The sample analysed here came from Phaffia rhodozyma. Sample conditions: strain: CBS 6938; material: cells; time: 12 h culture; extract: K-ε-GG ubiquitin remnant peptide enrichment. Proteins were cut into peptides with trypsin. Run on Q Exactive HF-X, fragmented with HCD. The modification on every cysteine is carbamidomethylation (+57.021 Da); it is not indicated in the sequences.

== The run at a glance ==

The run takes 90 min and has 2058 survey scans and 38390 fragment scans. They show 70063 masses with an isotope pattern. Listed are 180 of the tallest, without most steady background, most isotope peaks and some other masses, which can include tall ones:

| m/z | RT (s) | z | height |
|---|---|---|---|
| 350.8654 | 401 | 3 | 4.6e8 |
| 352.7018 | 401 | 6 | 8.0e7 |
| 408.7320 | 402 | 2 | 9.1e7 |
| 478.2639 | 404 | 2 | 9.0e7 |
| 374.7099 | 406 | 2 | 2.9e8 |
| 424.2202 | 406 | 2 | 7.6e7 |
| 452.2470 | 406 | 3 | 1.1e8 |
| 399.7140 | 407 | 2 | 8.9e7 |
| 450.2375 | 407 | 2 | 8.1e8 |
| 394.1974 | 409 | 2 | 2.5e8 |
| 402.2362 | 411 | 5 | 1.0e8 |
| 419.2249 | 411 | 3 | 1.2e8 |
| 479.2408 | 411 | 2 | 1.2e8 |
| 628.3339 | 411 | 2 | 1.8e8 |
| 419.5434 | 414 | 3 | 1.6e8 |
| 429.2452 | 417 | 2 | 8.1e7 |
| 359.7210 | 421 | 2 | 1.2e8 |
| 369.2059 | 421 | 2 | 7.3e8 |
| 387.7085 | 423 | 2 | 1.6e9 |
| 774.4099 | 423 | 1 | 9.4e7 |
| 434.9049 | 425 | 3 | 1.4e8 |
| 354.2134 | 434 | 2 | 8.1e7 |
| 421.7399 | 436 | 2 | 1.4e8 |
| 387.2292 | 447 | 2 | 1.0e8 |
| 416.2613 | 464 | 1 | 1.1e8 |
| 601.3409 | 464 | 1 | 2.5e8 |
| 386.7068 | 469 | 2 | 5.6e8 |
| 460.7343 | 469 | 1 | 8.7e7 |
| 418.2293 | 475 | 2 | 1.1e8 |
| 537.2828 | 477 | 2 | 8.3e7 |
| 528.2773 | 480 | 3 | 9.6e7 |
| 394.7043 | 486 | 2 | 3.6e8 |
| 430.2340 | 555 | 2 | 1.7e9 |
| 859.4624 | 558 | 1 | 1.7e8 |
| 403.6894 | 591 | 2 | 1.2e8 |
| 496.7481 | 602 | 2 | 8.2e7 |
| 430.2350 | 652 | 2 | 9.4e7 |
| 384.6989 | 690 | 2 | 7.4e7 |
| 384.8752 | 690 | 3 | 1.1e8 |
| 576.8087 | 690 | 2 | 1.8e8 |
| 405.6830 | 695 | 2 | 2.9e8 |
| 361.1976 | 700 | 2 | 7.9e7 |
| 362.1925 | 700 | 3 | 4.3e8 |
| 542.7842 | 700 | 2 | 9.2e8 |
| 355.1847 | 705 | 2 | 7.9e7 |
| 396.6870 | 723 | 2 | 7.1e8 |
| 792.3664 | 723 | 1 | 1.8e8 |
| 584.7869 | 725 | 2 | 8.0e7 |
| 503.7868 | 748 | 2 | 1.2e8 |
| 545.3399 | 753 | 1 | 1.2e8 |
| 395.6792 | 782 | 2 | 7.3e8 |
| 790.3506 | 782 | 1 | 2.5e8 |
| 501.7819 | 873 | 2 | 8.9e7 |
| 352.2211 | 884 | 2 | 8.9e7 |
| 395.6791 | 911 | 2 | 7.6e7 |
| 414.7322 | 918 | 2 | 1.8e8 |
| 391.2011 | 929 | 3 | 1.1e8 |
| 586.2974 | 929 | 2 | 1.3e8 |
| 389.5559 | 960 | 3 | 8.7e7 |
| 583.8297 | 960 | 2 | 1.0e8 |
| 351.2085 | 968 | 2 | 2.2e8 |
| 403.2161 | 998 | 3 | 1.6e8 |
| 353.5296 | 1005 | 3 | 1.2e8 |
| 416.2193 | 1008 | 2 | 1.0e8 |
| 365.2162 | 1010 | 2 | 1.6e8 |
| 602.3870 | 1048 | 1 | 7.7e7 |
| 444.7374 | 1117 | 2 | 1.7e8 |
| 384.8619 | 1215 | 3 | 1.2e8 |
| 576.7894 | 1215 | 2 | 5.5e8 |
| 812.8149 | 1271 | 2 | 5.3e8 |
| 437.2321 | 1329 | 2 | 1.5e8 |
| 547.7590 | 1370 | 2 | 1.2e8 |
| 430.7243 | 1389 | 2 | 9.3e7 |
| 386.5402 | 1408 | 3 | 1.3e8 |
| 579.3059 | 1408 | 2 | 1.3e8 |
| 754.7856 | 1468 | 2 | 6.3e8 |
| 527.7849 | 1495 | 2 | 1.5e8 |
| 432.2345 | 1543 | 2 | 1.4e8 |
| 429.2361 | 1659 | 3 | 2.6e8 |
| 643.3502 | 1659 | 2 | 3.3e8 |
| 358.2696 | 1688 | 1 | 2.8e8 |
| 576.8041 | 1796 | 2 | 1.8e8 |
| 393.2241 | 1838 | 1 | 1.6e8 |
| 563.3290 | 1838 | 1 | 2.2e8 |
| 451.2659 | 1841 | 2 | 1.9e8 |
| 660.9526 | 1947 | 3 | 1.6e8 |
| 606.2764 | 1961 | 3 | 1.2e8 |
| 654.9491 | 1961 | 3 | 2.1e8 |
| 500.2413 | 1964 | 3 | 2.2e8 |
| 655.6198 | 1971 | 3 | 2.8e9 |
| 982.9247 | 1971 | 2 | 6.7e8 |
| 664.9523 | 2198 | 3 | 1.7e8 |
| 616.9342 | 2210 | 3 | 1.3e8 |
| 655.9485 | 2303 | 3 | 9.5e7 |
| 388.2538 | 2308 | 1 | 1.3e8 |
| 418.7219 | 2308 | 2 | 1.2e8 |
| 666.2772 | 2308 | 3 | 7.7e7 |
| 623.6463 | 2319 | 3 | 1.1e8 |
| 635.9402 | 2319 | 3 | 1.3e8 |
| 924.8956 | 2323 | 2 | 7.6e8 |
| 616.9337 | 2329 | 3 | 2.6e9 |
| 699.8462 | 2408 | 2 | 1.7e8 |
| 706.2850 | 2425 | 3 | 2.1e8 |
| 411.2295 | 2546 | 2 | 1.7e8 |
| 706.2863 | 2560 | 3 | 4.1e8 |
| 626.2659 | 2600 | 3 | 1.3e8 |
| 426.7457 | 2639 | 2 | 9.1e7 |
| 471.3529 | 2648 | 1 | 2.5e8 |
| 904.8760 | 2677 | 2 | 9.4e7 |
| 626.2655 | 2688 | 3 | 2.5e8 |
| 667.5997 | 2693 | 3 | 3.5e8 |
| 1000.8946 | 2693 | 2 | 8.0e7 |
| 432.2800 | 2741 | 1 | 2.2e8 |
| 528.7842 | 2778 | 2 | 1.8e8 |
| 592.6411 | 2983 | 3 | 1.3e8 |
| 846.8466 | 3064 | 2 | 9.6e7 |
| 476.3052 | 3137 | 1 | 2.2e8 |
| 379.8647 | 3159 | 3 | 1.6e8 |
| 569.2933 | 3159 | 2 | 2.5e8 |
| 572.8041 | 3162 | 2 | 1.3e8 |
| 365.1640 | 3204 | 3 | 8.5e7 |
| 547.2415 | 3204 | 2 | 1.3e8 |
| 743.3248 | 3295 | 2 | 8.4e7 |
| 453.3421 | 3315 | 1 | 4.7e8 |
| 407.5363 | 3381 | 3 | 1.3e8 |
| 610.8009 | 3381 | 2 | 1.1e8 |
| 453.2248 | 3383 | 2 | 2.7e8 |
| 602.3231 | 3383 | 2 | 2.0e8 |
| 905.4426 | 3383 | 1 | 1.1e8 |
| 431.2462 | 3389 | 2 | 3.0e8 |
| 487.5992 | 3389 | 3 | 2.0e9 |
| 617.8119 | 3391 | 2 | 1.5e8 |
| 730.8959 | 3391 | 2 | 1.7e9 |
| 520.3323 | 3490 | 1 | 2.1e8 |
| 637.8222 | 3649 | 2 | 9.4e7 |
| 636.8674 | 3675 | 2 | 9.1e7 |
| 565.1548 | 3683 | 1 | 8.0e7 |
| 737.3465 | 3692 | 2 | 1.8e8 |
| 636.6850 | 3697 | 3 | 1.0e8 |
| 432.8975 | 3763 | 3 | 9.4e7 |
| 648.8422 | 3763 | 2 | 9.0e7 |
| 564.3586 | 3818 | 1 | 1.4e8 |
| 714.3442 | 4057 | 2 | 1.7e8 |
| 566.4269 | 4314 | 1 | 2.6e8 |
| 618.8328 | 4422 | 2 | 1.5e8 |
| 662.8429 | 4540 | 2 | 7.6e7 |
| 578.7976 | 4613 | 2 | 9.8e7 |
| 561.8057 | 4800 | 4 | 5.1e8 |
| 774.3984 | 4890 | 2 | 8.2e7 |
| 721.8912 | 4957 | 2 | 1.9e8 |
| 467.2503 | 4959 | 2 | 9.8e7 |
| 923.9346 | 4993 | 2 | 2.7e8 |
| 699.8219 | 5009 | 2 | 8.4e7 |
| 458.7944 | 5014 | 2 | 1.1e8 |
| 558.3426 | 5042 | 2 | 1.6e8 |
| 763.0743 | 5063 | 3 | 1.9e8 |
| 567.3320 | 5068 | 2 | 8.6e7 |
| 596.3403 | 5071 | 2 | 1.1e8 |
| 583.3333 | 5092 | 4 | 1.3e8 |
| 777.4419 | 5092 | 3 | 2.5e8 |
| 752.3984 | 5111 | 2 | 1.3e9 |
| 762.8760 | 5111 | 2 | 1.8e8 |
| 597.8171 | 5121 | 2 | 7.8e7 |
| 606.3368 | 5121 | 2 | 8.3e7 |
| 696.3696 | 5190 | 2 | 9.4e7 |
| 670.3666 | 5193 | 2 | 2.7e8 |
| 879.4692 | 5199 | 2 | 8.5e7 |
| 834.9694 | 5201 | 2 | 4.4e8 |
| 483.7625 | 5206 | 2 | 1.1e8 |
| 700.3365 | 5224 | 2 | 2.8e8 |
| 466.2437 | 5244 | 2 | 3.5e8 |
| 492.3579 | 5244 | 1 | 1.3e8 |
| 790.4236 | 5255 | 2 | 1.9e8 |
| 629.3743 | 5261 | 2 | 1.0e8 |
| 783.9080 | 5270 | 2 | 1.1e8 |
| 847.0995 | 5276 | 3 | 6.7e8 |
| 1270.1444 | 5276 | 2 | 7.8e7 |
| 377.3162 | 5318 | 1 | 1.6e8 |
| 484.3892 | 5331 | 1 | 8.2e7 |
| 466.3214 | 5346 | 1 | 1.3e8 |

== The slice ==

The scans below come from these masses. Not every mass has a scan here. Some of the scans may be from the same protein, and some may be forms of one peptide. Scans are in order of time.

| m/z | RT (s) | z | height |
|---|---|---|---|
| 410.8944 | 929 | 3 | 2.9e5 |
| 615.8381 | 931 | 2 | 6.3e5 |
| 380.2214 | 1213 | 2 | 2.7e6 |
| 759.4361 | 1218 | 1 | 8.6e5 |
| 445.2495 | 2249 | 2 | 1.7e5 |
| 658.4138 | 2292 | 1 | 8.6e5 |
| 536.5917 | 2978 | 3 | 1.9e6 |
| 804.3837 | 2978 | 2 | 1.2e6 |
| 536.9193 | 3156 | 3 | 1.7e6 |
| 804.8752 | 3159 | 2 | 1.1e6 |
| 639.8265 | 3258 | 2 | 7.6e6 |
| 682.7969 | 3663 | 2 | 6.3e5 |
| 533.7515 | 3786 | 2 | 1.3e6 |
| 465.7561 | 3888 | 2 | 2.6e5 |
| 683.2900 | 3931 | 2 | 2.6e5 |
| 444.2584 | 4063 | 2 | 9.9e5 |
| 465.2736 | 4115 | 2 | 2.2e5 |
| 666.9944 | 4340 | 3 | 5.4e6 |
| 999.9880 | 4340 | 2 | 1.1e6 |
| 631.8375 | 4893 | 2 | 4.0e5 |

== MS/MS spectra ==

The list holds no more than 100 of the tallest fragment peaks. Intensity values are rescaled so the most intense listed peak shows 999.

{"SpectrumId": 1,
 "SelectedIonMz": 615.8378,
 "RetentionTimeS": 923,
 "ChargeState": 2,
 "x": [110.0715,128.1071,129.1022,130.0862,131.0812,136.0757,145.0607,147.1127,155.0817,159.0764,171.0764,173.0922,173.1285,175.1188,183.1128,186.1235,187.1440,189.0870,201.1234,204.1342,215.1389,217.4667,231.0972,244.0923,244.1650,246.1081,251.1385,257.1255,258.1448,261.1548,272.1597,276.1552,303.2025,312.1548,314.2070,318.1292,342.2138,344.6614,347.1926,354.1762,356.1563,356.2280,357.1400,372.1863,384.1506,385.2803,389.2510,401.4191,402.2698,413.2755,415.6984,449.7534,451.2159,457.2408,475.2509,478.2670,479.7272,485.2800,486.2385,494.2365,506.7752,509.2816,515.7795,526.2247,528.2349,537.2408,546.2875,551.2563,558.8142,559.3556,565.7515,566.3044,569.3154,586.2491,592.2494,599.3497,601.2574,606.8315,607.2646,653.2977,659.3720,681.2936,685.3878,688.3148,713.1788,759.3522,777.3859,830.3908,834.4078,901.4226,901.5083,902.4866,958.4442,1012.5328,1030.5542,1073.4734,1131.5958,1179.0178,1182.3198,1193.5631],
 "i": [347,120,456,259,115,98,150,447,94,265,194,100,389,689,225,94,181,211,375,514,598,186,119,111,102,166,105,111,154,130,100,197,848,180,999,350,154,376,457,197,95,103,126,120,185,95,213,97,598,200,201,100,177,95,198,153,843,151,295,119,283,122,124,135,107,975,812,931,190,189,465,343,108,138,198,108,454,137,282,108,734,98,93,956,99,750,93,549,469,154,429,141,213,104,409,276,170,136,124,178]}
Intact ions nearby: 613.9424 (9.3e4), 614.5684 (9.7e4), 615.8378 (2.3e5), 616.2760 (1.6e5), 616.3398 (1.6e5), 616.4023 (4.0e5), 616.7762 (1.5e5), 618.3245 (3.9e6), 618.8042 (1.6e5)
Fragment matches: 129.1022 is y1-H2O | 130.0862 is y1-NH3 | 147.1127 is y1 | 173.1285 is a2 | 183.1128 is b2-H2O | 201.1234 is b2 | 258.1448 is y2-H2O | 276.1552 is y2 | 312.1548 is b3-H2O | 347.1926 is y3 | 457.2408 is y4-H2O | 475.2509 is y4 | 478.2670 is b8 2+ | 506.7752 is y8-H2O 2+ | 515.7795 is y8 2+ | 546.2875 is y5 | 566.3044 is y9 2+ | 606.8315 is precursor-H2O 2+ | 659.3720 is y6 | 685.3878 is b5 | 901.5083 is y7 | 1012.5328 is y8-H2O | 1030.5542 is y8 | 1131.5958 is y9
Peptide: VTEK(gg)IAQAEK [high]
Source protein: Methylenetetrahydrofolate reductase (A0A0F7SQL2, Phaffia rhodozyma)

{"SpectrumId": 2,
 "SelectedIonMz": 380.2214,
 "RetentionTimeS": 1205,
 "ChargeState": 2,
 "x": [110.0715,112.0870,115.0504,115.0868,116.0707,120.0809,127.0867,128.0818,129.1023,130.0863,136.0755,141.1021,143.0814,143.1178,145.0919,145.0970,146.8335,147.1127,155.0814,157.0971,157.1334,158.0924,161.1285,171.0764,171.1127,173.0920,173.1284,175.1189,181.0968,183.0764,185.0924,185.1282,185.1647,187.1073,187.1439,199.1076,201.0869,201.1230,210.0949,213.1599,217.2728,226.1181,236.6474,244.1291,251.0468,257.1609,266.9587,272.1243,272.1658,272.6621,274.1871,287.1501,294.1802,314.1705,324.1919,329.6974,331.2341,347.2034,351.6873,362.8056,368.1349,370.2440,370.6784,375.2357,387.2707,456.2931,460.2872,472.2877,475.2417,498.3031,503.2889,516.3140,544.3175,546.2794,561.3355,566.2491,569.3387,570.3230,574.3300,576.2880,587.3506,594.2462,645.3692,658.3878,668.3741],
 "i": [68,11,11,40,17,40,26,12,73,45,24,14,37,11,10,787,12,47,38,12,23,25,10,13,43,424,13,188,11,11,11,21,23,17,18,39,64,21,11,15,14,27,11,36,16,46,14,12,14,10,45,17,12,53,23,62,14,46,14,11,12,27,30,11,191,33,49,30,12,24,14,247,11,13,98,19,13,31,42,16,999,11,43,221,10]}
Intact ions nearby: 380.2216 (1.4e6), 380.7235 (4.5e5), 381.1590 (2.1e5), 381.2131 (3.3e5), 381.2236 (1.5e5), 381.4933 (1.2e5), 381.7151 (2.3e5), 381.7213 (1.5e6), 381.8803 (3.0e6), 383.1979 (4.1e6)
Fragment matches: 112.0870 is imm(R-NH3) | 115.0868 is AA-CO internal | 143.0814 is AA internal | 145.0970 is a2 | 155.0814 is b2-H2O | 158.0924 is y1-NH3 | 173.0920 is b2 | 175.1189 is y1 | 183.0764 is AE-H2O internal | 185.1647 is LV-CO internal | 201.0869 is AE internal | 213.1599 is LV internal | 226.1181 is b3-H2O | 244.1291 is b3 | 257.1609 is y2-NH3 | 272.1243 is AAE internal | 274.1871 is y2 | 294.1802 is y5 2+ | 314.1705 is AEL internal | 329.6974 is y6 2+ | 370.2440 is y3-NH3 | 387.2707 is y3 | 498.3031 is y4-H2O | 516.3140 is y4 | 569.3387 is y5-H2O | 570.3230 is y5-NH3 | 587.3506 is y5 | 658.3878 is y6
Peptide: TAAELVR [high]
Source protein: Methylenetetrahydrofolate reductase (A0A0F7SQL2, Phaffia rhodozyma)

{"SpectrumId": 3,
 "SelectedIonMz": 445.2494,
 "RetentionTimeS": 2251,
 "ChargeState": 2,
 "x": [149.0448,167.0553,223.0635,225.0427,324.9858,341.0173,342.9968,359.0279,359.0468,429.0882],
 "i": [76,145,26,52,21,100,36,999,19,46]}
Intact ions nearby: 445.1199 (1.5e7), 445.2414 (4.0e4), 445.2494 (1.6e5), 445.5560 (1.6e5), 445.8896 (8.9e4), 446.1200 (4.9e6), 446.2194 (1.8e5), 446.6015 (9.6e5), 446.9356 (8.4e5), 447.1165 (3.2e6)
Fragment matches: no ion series assigned
Peptide: TVQIAAMR [low]
Source protein: Glucose oxidase (A0A0F7ST12, Phaffia rhodozyma), if the peptide is right

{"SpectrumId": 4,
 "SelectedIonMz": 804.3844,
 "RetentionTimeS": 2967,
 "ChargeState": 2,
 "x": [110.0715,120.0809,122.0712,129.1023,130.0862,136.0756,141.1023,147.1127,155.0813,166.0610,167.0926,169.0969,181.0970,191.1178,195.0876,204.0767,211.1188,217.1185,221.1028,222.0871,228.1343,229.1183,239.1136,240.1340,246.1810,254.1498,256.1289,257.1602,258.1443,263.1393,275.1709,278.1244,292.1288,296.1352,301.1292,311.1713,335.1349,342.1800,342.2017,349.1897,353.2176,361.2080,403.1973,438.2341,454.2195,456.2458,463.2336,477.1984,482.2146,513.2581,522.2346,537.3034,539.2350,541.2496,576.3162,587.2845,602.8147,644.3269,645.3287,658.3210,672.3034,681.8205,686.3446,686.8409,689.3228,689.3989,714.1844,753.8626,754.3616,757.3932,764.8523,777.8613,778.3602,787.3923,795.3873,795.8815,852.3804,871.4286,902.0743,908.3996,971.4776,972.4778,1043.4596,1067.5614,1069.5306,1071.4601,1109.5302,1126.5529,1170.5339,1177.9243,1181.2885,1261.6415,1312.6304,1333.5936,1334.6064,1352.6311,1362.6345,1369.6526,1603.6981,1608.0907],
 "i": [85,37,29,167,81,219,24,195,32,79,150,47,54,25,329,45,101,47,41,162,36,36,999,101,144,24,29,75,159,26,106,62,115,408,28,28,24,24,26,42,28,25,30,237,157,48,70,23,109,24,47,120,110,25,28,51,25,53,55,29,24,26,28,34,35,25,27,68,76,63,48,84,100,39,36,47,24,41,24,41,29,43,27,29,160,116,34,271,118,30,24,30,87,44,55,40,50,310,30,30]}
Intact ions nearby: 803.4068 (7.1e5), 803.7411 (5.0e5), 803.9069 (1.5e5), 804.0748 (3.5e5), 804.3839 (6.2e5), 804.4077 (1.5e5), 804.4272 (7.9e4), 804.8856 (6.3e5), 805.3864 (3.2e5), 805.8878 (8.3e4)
Fragment matches: 110.0715 is imm(H) | 129.1023 is y1-H2O | 130.0862 is y1-NH3 | 136.0756 is imm(Y) | 147.1127 is y1 | 155.0813 is GP internal | 167.0926 is HG-CO internal | 195.0876 is HG internal | 211.1188 is a2 | 221.1028 is b2-H2O | 239.1136 is b2 | 256.1289 is GPT internal | 257.1602 is y2-H2O | 258.1443 is y2-NH3 | 263.1393 is YV internal | 275.1709 is y2 | 278.1244 is b3-H2O | 292.1288 is YQ internal | 296.1352 is b3 | 301.1292 is GWG internal | 335.1349 is NGY internal | 438.2341 is y3 | 454.2195 is a4 | 482.2146 is b4 | 537.3034 is y4 | 539.2350 is b5 | 753.8626 is y13 2+ | 754.3616 is y13 2+ M+1 | 757.3932 is y6 | 871.4286 is y7 | 908.3996 is b9 | 972.4778 is y8 | 1069.5306 is y9 | 1071.4601 is b10 | 1109.5302 is y10-NH3 | 1126.5529 is y10 | 1170.5339 is b11 | 1312.6304 is y11 | 1333.5936 is b12 | 1334.6064 is b12 M+1 | 1352.6311 is y12-NH3 | 1369.6526 is y12
Peptide: THGWGPTNGYVYQK [high]
Source protein: Methylenetetrahydrofolate reductase (A0A0F7SQL2, Phaffia rhodozyma)

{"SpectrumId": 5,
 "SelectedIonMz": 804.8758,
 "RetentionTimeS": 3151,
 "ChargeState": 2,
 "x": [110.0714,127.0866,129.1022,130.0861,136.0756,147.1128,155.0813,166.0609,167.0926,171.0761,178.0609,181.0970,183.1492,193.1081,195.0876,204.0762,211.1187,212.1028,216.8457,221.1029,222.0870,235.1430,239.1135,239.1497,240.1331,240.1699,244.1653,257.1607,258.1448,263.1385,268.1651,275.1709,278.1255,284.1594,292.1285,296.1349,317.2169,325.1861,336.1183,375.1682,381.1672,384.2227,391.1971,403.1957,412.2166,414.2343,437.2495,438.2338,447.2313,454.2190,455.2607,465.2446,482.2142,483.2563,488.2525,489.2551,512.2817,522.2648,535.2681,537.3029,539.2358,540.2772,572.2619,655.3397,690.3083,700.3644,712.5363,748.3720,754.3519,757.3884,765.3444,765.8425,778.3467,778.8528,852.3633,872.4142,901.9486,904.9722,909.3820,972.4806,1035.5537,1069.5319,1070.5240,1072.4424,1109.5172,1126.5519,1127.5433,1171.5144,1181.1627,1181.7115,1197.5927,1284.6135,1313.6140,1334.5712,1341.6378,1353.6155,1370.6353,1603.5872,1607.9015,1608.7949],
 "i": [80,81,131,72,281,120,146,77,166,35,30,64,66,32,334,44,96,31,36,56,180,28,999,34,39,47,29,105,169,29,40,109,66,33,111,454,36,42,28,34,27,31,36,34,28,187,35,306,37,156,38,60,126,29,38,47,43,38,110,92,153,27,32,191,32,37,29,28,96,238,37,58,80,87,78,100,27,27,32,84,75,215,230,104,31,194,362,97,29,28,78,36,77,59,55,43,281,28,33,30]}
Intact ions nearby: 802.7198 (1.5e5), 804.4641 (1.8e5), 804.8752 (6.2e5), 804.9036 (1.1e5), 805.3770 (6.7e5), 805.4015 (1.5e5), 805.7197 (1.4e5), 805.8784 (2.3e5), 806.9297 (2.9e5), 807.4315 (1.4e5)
Compared with scan 4, the neutral mass is about 0.98 Da heavier. Shared peaks include scan 4's b3, b4, b5, y1, y2, y3, y4 and y6. Moved by the same mass: scan 4's b9 to 909.3820, b10 to 1072.4424, b11 to 1171.5144, b12 to 1334.5712, y7 to 872.4142.
Fragment matches: 110.0714 is imm(H) | 127.0866 is GP-CO internal | 129.1022 is y1-H2O | 130.0861 is y1-NH3 | 136.0756 is imm(Y) | 147.1128 is y1 | 155.0813 is GP internal | 167.0926 is HG-CO internal | 195.0876 is HG internal | 211.1187 is a2 | 221.1029 is b2-H2O | 235.1430 is YV-CO internal | 239.1135 is b2 | 257.1607 is y2-H2O | 258.1448 is y2-NH3 | 263.1385 is YV internal | 275.1709 is y2 | 278.1255 is b3-H2O | 292.1285 is YQ internal | 296.1349 is b3 | 336.1183 is N(deam)GY internal | 381.1672 is HGW internal | 391.1971 is VYQ internal | 438.2338 is y3 | 454.2190 is a4 | 482.2142 is b4 | 537.3029 is y4 | 539.2358 is b5 | 700.3644 is y5 | 754.3519 is y13 2+ | 757.3884 is y6 | 852.3633 is b8 | 872.4142 is y7 | 909.3820 is b9 | 1072.4424 is b10 | 1109.5172 is y10-H2O | 1127.5433 is y10 | 1171.5144 is b11 | 1313.6140 is y11 | 1334.5712 is b12 | 1353.6155 is y12-NH3 | 1370.6353 is y12
Peptide: THGWGPTN(deam)GYVYQK [high]
Source protein: Methylenetetrahydrofolate reductase (A0A0F7SQL2, Phaffia rhodozyma)

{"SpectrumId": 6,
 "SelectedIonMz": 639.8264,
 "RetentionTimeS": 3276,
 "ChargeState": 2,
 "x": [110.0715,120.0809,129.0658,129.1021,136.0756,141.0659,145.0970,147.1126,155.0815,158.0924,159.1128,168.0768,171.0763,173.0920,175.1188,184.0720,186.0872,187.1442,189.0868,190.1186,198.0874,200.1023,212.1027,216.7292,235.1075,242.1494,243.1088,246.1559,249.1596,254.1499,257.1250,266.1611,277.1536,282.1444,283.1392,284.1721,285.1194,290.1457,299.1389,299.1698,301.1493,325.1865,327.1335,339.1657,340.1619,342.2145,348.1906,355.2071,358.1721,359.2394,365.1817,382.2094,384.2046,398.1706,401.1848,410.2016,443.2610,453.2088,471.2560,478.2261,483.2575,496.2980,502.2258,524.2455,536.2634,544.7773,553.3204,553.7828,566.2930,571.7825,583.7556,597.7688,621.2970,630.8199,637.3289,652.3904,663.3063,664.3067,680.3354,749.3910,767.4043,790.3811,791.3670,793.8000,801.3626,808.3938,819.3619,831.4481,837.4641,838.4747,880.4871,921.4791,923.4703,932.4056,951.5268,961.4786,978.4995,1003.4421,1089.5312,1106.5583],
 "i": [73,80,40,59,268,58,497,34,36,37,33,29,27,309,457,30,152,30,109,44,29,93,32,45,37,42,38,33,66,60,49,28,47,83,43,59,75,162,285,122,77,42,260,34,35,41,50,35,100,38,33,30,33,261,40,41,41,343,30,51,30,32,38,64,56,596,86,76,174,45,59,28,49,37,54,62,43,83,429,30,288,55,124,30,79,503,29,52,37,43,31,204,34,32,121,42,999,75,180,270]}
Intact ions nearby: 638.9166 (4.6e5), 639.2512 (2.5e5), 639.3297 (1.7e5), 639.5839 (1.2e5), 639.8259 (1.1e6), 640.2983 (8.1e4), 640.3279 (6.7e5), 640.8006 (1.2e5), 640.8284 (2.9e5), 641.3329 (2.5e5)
Fragment matches: 136.0756 is imm(Y) | 145.0970 is a2 | 155.0815 is b2-H2O | 158.0924 is y1-NH3 | 173.0920 is b2 | 175.1188 is y1 | 186.0872 is QG internal | 200.1023 is AQ internal | 242.1494 is LQ internal | 243.1088 is QN internal | 249.1596 is LY-CO internal | 257.1250 is AQG internal | 277.1536 is LY internal | 283.1392 is b3-H2O | 290.1457 is y2 | 299.1698 is QGL internal | 301.1493 is b3 | 340.1619 is b4-H2O | 358.1721 is b4 | 443.2610 is a5 | 453.2088 is y3 | 471.2560 is b5 | 544.7773 is y9-H2O 2+ | 553.7828 is y9 2+ | 566.2930 is y4 | 630.8199 is precursor-H2O 2+ | 663.3063 is y5-NH3 | 680.3354 is y5 | 790.3811 is y6-H2O | 791.3670 is y6-NH3 | 808.3938 is y6 | 921.4791 is y7 | 961.4786 is y8-NH3 | 978.4995 is y8 | 1089.5312 is y9-NH3 | 1106.5583 is y9
Peptide: TAQGLQNLYDR [high]
Source protein: Methylenetetrahydrofolate reductase (A0A0F7SQL2, Phaffia rhodozyma)

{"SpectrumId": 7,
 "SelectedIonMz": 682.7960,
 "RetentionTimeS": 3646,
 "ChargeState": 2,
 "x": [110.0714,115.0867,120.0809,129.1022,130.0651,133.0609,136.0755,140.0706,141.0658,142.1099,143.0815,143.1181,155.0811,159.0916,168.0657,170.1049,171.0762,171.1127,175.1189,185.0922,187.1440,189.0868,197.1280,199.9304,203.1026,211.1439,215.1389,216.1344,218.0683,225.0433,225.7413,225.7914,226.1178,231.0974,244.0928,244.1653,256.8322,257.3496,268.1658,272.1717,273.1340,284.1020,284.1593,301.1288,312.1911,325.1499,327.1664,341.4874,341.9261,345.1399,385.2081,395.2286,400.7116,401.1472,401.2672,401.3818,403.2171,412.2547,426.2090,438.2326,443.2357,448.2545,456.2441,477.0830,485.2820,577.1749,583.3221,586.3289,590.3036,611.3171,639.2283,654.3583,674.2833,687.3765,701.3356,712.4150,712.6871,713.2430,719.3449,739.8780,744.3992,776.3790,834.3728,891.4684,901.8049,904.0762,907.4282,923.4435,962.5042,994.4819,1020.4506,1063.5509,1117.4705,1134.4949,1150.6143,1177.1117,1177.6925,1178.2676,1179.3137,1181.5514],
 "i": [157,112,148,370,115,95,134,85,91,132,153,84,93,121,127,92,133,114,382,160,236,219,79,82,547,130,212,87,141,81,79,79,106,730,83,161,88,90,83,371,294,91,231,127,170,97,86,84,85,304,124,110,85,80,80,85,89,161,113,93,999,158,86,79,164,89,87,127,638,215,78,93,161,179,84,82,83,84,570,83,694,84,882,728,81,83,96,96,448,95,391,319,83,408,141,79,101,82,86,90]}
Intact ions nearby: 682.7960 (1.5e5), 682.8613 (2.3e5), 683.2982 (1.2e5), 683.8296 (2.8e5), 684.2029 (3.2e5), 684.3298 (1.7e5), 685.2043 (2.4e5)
Fragment matches: 120.0809 is imm(F) | 159.0916 is imm(W) | 175.1189 is y1 | 203.1026 is a2 | 231.0974 is b2 | 345.1399 is b3 | 426.2090 is y4-NH3 | 443.2357 is y4 | 590.3036 is y5 | 674.2833 is precursor-NH3 2+ | 701.3356 is y6-H2O | 719.3449 is y6 | 834.3728 is y7 | 1020.4506 is y8 | 1117.4705 is y9-NH3 | 1134.4949 is y9
Peptide: TENWDEFPNGR [high]
Source protein: Methylenetetrahydrofolate reductase (A0A0F7SQL2, Phaffia rhodozyma)
Likely interfering peptide: STLTAFGTTGGPVR/2 at m/z 682.86, with 189.0868 is b2 | 403.2171 is b4 | 485.2820 is y5 | 586.3289 is y6 | 687.3765 is y7 | 744.3992 is y8 | 891.4684 is y9 | 962.5042 is y10 | 994.4819 is b11 | 1063.5509 is y11

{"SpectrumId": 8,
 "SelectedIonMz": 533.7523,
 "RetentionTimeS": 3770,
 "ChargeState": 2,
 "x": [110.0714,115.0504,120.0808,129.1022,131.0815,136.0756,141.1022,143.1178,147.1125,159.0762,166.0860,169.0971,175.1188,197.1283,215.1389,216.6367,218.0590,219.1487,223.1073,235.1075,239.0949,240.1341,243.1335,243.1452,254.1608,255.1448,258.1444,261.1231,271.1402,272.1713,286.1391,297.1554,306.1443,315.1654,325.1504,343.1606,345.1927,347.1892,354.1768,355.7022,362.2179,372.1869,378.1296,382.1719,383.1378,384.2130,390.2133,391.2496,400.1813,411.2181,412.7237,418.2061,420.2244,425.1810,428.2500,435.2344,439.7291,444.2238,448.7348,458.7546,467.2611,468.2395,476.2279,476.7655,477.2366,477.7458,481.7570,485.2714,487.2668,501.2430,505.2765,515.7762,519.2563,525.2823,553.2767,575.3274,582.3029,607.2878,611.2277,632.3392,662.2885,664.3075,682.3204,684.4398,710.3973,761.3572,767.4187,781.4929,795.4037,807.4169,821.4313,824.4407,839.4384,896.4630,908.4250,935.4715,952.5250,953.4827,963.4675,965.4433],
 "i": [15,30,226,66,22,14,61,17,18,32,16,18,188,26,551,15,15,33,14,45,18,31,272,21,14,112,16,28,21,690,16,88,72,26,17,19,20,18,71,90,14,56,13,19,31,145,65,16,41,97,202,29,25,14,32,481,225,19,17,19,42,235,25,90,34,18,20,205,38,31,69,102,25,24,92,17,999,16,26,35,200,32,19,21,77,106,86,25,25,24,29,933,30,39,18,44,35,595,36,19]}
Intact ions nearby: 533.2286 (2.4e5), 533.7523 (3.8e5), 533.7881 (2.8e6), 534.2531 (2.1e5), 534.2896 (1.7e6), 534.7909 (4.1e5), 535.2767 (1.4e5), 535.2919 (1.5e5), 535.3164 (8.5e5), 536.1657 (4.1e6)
Fragment matches: 120.0808 is imm(F) | 131.0815 is a2 | 159.0762 is b2 | 175.1188 is y1 | 306.1443 is b3 | 444.2238 is b5-H2O | 476.2279 is y3 | 662.2885 is y5 | 761.3572 is y6 | 908.4250 is y7 | 965.4433 is y8
Peptide: TGFVGEWDR [fairly high]
Source protein: GET complex, subunit GET2 (A0A0F7SNQ2, Phaffia rhodozyma)

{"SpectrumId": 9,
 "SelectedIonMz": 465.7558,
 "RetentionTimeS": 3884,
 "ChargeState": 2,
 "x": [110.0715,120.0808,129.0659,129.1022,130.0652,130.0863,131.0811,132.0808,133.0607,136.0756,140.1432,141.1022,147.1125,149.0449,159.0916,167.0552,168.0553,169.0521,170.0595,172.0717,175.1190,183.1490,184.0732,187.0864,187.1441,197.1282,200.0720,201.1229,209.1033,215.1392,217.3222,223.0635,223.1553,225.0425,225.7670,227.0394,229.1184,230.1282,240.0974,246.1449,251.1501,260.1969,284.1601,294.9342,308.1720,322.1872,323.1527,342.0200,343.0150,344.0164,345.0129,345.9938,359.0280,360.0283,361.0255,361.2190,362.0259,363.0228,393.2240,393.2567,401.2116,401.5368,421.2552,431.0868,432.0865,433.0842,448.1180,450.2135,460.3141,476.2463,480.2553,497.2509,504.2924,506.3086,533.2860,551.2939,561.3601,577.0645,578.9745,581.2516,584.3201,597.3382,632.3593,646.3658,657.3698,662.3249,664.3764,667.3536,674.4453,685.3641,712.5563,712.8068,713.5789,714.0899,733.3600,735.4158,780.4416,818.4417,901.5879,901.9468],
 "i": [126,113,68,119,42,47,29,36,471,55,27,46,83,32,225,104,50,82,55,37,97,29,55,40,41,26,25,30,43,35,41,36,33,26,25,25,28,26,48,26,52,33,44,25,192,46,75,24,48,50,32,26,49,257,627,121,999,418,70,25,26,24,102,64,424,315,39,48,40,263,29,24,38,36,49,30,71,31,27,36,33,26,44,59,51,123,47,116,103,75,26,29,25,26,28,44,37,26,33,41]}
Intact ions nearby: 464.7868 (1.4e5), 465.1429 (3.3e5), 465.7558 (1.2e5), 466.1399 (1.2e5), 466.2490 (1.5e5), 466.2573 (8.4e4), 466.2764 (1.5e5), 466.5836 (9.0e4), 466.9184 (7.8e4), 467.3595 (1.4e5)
Fragment matches: 110.0715 is imm(H) | 133.0607 is y1 | 136.0756 is imm(Y) | 229.1184 is y2-NH3 | 246.1449 is y2 | 308.1720 is b3 | 421.2552 is b4 | 584.3201 is b5 | 657.3698 is a6 | 667.3536 is b6-H2O | 685.3641 is b6 | 780.4416 is b7-H2O
Peptide: GLHIYTLN [low]
Source protein: Methylenetetrahydrofolate reductase (A0A0F7SQL2, Phaffia rhodozyma), if the peptide is right

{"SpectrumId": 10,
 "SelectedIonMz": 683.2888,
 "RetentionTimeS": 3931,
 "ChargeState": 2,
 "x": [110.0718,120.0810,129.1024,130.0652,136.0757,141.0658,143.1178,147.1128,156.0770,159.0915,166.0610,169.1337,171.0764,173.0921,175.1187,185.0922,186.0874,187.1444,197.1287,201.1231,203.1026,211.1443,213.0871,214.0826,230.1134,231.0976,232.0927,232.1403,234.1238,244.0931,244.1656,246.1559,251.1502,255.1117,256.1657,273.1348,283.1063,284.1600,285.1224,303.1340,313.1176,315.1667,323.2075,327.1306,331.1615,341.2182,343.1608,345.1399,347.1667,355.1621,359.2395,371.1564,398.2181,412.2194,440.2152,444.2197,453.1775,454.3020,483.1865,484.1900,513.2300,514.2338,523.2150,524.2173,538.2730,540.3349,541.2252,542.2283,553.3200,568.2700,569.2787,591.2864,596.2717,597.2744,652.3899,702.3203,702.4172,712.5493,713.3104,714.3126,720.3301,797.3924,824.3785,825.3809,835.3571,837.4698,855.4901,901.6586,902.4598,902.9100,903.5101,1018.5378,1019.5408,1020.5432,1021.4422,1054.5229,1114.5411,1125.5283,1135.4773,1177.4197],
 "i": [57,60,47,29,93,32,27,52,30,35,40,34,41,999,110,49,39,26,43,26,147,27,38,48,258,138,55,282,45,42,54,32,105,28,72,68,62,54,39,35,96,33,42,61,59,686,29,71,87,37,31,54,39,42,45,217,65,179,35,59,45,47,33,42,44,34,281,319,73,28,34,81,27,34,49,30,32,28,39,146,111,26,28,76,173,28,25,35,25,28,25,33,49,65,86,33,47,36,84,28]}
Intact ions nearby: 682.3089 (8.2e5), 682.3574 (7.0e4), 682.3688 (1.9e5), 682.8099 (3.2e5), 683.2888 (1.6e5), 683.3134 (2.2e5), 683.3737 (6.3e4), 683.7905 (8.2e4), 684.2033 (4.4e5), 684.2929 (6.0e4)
Against scan 7, the neutral mass is about 0.99 Da heavier. Recurring here: scan 7's b2, b3 and y1. Moved by the same mass: scan 7's y4 to 444.2197, y5 to 591.2864, y6 to 720.3301, y7 to 835.3571, y8 to 1021.4422.
Fragment matches: 120.0810 is imm(F) | 159.0915 is imm(W) | 175.1187 is y1 | 203.1026 is a2 | 213.0871 is b2-H2O | 231.0976 is b2 | 232.1403 is y2 | 327.1306 is b3-H2O | 345.1399 is b3 | 347.1667 is y3 | 444.2197 is y4 | 591.2864 is y5 | 702.3203 is y6-H2O | 720.3301 is y6 | 835.3571 is y7 | 1021.4422 is y8 | 1135.4773 is y9
Peptide: TENWDEFPN(deam)GR [high]
Source protein: Methylenetetrahydrofolate reductase (A0A0F7SQL2, Phaffia rhodozyma)

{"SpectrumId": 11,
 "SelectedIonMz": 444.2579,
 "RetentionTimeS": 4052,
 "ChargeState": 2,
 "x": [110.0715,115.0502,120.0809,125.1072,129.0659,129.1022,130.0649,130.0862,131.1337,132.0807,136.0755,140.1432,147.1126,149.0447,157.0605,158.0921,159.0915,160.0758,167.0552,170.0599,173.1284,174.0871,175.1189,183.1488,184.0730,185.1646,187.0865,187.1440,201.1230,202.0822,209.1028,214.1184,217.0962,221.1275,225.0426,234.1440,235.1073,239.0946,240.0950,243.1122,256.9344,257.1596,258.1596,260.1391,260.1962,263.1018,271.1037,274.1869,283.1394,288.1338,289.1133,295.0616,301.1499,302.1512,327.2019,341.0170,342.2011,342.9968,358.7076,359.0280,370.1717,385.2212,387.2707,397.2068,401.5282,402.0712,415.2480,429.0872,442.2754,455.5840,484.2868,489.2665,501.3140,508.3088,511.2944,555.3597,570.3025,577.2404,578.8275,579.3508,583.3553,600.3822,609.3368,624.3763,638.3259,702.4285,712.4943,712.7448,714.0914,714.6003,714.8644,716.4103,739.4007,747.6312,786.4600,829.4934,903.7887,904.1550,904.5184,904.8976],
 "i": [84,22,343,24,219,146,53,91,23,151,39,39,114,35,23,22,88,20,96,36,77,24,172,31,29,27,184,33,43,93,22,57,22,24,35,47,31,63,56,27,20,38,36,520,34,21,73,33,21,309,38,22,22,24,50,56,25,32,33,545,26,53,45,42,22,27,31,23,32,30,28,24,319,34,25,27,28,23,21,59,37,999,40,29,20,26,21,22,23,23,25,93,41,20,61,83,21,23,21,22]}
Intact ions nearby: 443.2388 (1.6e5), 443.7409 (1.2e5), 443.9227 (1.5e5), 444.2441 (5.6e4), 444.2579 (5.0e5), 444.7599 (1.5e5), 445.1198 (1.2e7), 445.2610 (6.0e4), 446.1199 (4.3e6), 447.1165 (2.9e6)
Fragment matches: 158.0921 is y1-NH3 | 159.0915 is imm(W) | 175.1189 is y1 | 257.1596 is y2-NH3 | 260.1391 is a2 | 274.1869 is y2 | 288.1338 is b2 | 327.2019 is VNL internal | 385.2212 is y6-NH3 2+ | 387.2707 is y3 | 484.2868 is y4-NH3 | 501.3140 is y4 | 583.3553 is y5-NH3 | 600.3822 is y5 | 786.4600 is y6
Peptide: TWVNLVR [high]
Source protein: Non-ribosomal peptide synthetase/alpha-aminoadipate reductase and related enzymes (A0A0F7SG33, Phaffia rhodozyma)

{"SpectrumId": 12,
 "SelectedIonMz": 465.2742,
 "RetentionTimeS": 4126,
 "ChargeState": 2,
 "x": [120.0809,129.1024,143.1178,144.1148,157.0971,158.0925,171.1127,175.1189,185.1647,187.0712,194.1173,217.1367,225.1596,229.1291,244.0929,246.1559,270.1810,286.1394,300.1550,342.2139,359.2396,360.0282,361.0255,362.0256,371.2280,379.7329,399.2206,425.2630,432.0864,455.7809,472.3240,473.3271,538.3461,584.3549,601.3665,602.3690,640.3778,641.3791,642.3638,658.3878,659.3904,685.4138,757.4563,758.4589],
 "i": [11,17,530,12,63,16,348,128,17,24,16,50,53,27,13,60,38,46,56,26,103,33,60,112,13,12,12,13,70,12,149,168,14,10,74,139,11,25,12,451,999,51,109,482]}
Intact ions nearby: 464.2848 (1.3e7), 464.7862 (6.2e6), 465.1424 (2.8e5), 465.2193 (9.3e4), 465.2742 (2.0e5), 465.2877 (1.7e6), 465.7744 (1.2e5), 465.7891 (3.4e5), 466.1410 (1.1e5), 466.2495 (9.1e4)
Fragment matches: 120.0809 is imm(F) | 158.0925 is y1-NH3 | 175.1189 is y1 | 217.1367 is a2 | 425.2630 is y3 | 538.3461 is y4 | 685.4138 is y5
Peptide: MIFLLHR [fairly high]
Source protein: Translin-associated protein X (A0A0F7SW69, Phaffia rhodozyma)
Likely interfering peptide: GLVGEIIAR/2 at m/z 464.28, with 171.1127 is b2 | 246.1559 is y2 | 270.1810 is b3 | 359.2396 is y3 | 472.3240 is y4 | 601.3665 is y5 | 658.3878 is y6 | 757.4563 is y7

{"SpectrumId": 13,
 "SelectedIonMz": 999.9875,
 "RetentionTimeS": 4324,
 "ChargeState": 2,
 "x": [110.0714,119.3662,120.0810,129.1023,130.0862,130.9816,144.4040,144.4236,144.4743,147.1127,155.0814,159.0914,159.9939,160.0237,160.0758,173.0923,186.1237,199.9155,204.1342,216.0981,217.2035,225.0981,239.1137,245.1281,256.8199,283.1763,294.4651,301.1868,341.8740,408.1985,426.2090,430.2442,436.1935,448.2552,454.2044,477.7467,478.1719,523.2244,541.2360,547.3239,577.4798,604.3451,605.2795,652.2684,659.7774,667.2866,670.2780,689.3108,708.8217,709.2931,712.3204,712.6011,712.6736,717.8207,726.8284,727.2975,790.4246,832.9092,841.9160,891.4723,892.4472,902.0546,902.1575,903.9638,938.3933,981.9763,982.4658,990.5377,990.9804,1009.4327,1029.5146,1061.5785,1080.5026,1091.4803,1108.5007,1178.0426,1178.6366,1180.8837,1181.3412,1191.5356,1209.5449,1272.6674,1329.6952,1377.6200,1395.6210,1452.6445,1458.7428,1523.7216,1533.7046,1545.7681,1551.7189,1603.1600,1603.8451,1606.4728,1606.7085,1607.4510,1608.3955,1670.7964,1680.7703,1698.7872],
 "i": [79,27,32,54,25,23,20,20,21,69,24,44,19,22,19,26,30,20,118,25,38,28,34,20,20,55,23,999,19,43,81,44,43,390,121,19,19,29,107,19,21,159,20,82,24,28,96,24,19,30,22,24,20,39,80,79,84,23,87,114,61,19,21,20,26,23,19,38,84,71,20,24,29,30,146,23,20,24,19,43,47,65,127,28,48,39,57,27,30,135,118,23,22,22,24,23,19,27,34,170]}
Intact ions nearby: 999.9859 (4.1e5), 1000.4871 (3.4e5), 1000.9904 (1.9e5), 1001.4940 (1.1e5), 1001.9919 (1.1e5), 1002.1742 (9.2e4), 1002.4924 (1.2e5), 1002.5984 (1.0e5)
Fragment matches: 110.0714 is imm(H) | 120.0810 is imm(F) | 129.1023 is y1-H2O | 130.0862 is y1-NH3 | 147.1127 is y1 | 155.0814 is GP internal | 159.0914 is imm(W) | 186.1237 is y2-H2O | 204.1342 is y2 | 216.0981 is b2 | 225.0981 is HS internal | 239.1137 is TH internal | 245.1281 is FP internal | 283.1763 is y3-H2O | 301.1868 is y3 | 426.2090 is a4 | 430.2442 is y4-H2O | 436.1935 is b4-H2O | 448.2552 is y4 | 454.2044 is b4 | 523.2244 is b5-H2O | 541.2360 is b5 | 547.3239 is y5 | 604.3451 is y6 | 605.2795 is b12 2+ | 652.2684 is b6-H2O | 670.2780 is b6 | 689.3108 is b13-H2O 2+ | 709.2931 is b7-H2O | 717.8207 is b14-H2O 2+ | 726.8284 is b14 2+ | 727.2975 is b7 | 790.4246 is y7 | 832.9092 is y16-H2O 2+ | 841.9160 is y16 2+ | 891.4723 is y8 | 892.4472 is y17 2+ | 938.3933 is b9 | 990.5377 is y9 | 990.9804 is precursor-H2O 2+ | 1009.4327 is b10 | 1061.5785 is y10 | 1080.5026 is a11 | 1091.4803 is b11-NH3 | 1108.5007 is b11 | 1191.5356 is b12-H2O | 1209.5449 is b12 | 1272.6674 is y12 | 1329.6952 is y13 | 1377.6200 is b13-H2O | 1395.6210 is b13 | 1452.6445 is b14 | 1458.7428 is y14 | 1523.7216 is a15 | 1533.7046 is b15-H2O | 1545.7681 is y15 | 1551.7189 is b15 | 1670.7964 is a16 | 1680.7703 is b16-H2O | 1698.7872 is b16
Peptide: TNTHSEGPNAVTWGVFPGK [high]
Source protein: Methylenetetrahydrofolate reductase (A0A0F7SQL2, Phaffia rhodozyma)

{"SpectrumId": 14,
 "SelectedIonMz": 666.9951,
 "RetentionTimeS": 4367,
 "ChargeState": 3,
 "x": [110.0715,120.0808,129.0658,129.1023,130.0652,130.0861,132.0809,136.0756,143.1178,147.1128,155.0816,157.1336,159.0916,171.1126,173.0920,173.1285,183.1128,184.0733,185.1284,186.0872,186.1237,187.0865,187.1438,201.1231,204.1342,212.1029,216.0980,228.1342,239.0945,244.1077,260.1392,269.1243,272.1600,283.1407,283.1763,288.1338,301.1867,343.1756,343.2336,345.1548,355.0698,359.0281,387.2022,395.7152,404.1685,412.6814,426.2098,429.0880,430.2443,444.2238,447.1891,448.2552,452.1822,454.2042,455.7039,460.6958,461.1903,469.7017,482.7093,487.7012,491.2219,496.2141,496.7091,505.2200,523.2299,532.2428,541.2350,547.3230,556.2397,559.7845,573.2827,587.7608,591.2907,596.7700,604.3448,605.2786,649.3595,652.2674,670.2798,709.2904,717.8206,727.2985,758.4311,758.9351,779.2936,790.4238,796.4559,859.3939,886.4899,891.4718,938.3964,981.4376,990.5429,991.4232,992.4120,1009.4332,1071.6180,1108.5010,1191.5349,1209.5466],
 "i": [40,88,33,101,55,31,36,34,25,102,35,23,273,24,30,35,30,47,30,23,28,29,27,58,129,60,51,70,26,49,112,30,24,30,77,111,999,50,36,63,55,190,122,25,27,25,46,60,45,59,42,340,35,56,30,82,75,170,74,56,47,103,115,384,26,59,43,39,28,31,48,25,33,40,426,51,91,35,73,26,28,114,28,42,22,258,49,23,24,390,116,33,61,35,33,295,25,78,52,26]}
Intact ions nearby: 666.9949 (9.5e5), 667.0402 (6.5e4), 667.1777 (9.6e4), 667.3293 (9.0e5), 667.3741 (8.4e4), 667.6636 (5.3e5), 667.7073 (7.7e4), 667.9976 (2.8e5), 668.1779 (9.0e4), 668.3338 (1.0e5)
The same neutral mass as scan 13, at another charge. Recurring here: that scan's y2, y3, y4, y5, y6, y7, y8 and y9.
Fragment matches: 110.0715 is imm(H) | 120.0808 is imm(F) | 129.1023 is y1-H2O | 130.0861 is y1-NH3 | 143.1178 is AV-CO internal | 147.1128 is y1 | 155.0816 is GP internal | 159.0916 is imm(W) | 171.1126 is AV internal | 173.1285 is VT-CO internal | 183.1128 is VT-H2O internal | 186.0872 is NA internal | 186.1237 is y2-H2O | 201.1231 is VT internal | 204.1342 is y2 | 212.1029 is PN internal | 216.0980 is b2 | 244.1077 is WG internal | 260.1392 is TW-CO internal | 269.1243 is GPN internal | 272.1600 is AVT internal | 283.1407 is PNA internal | 283.1763 is y3-H2O | 288.1338 is TW internal | 301.1867 is y3 | 343.1756 is WGV internal | 345.1548 is TWG internal | 387.2022 is y7-NH3 2+ | 395.7152 is y7 2+ | 404.1685 is b8-NH3 2+ | 412.6814 is b8 2+ | 426.2098 is a4 | 430.2443 is y4-H2O | 444.2238 is VTWG internal | 448.2552 is y4 | 454.2042 is b4 | 460.6958 is b9-H2O 2+ | 461.1903 is b9-NH3 2+ | 469.7017 is b9 2+ | 496.2141 is b10-H2O 2+ | 496.7091 is b10-NH3 2+ | 505.2200 is b10 2+ | 523.2299 is b5-H2O | 541.2350 is b5 | 547.3230 is y5 | 596.7700 is b12-NH3 2+ | 604.3448 is y6 | 605.2786 is b12 2+ | 652.2674 is b6-H2O | 670.2798 is b6 | 709.2904 is b7-H2O | 717.8206 is b14-H2O 2+ | 727.2985 is b7 | 790.4238 is y7 | 891.4718 is y8 | 938.3964 is b9 | 981.4376 is a10 | 990.5429 is y9 | 991.4232 is b10-H2O | 992.4120 is b10-NH3 | 1009.4332 is b10 | 1108.5010 is b11 | 1191.5349 is b12-H2O | 1209.5466 is b12
Peptide: TNTHSEGPNAVTWGVFPGK [high]
Source protein: Methylenetetrahydrofolate reductase (A0A0F7SQL2, Phaffia rhodozyma)

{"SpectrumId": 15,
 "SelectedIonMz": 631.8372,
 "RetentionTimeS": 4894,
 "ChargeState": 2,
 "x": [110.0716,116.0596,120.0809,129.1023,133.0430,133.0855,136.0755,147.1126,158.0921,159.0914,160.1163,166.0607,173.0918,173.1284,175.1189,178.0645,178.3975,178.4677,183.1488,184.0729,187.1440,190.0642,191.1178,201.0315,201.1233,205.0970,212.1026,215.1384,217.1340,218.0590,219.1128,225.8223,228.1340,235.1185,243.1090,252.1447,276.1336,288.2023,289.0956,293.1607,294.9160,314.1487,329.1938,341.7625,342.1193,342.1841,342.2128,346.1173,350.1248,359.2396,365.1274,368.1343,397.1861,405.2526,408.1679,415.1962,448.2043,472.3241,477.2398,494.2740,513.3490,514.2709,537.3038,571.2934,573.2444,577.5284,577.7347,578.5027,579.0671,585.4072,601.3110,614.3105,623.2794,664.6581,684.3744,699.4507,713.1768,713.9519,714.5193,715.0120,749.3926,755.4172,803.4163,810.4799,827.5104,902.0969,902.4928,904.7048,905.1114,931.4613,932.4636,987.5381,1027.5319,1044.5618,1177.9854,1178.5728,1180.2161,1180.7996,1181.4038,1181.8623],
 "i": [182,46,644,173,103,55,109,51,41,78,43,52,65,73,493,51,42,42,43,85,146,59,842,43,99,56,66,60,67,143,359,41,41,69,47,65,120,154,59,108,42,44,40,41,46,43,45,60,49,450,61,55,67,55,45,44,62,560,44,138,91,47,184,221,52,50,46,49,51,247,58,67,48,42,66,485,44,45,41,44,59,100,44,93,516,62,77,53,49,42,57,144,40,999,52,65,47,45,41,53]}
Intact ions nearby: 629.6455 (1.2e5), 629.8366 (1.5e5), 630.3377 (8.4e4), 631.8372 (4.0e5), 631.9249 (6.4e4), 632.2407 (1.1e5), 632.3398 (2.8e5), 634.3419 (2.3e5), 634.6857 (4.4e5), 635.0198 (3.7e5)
Fragment matches: 120.0809 is imm(F) | 133.0430 is imm(C(cam)) | 158.0921 is y1-NH3 | 175.1189 is y1 | 190.0642 is GC-CO internal | 191.1178 is a2 | 205.0970 is FG internal | 218.0590 is GC internal | 219.1128 is b2 | 228.1340 is NI internal | 243.1090 is QN internal | 276.1336 is b3 | 288.2023 is y2 | 289.0956 is CQ internal | 342.2128 is y3-NH3 | 346.1173 is GCQ internal | 359.2396 is y3 | 365.1274 is FGC internal | 472.3241 is y4 | 494.2740 is y8 2+ | 514.2709 is y9-NH3 2+ | 585.4072 is y5 | 699.4507 is y6 | 810.4799 is y7-NH3 | 827.5104 is y7 | 987.5381 is y8 | 1027.5319 is y9-NH3 | 1044.5618 is y9
Peptide: AFGCQNILALR [high]
Source protein: Methylenetetrahydrofolate reductase (A0A0F7SQL2, Phaffia rhodozyma)

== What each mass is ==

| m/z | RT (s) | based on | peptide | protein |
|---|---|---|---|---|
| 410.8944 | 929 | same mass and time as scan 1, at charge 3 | VTEK(gg)IAQAEK | Methylenetetrahydrofolate reductase (A0A0F7SQL2) |
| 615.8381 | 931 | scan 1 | VTEK(gg)IAQAEK | Methylenetetrahydrofolate reductase (A0A0F7SQL2) |
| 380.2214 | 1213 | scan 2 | TAAELVR | Methylenetetrahydrofolate reductase (A0A0F7SQL2) |
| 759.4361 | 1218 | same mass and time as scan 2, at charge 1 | TAAELVR | Methylenetetrahydrofolate reductase (A0A0F7SQL2) |
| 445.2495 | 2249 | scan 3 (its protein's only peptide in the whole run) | TVQIAAMR (only a guess) | Glucose oxidase (A0A0F7ST12), if the peptide is right (rests on one peptide) |
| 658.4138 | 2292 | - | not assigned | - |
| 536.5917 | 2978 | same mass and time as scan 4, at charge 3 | THGWGPTNGYVYQK | Methylenetetrahydrofolate reductase (A0A0F7SQL2) |
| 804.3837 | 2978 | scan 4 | THGWGPTNGYVYQK | Methylenetetrahydrofolate reductase (A0A0F7SQL2) |
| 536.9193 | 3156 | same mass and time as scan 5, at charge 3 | THGWGPTN(deam)GYVYQK | Methylenetetrahydrofolate reductase (A0A0F7SQL2) |
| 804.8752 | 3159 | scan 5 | THGWGPTN(deam)GYVYQK | Methylenetetrahydrofolate reductase (A0A0F7SQL2) |
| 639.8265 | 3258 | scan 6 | TAQGLQNLYDR | Methylenetetrahydrofolate reductase (A0A0F7SQL2) |
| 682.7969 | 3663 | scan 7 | TENWDEFPNGR | Methylenetetrahydrofolate reductase (A0A0F7SQL2) |
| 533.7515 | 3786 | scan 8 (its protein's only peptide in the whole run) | TGFVGEWDR | GET complex, subunit GET2 (A0A0F7SNQ2) (rests on one peptide) |
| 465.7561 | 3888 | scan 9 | GLHIYTLN (uncertain) | Methylenetetrahydrofolate reductase (A0A0F7SQL2), if the peptide is right |
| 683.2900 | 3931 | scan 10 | TENWDEFPN(deam)GR | Methylenetetrahydrofolate reductase (A0A0F7SQL2) |
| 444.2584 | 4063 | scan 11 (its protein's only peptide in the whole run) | TWVNLVR | Non-ribosomal peptide synthetase/alpha-aminoadipate reductase and related enzymes (A0A0F7SG33) (rests on one peptide) |
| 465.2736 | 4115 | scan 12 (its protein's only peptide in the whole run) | MIFLLHR | Translin-associated protein X (A0A0F7SW69) (rests on one peptide) |
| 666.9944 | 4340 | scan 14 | TNTHSEGPNAVTWGVFPGK | Methylenetetrahydrofolate reductase (A0A0F7SQL2) |
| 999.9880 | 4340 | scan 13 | TNTHSEGPNAVTWGVFPGK | Methylenetetrahydrofolate reductase (A0A0F7SQL2) |
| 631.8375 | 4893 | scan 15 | AFGCQNILALR | Methylenetetrahydrofolate reductase (A0A0F7SQL2) |

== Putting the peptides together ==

- Scans 1, 2, 4, 5, 6, 7, 10, 13, 14 and 15: 7 peptides of Methylenetetrahydrofolate reductase (A0A0F7SQL2, Phaffia rhodozyma). These scans cover residues 4-13, 28-38, 100-110, 129-135, 339-349, 448-461 and 499-517 of its 589 residues. Scan 9 may belong here too.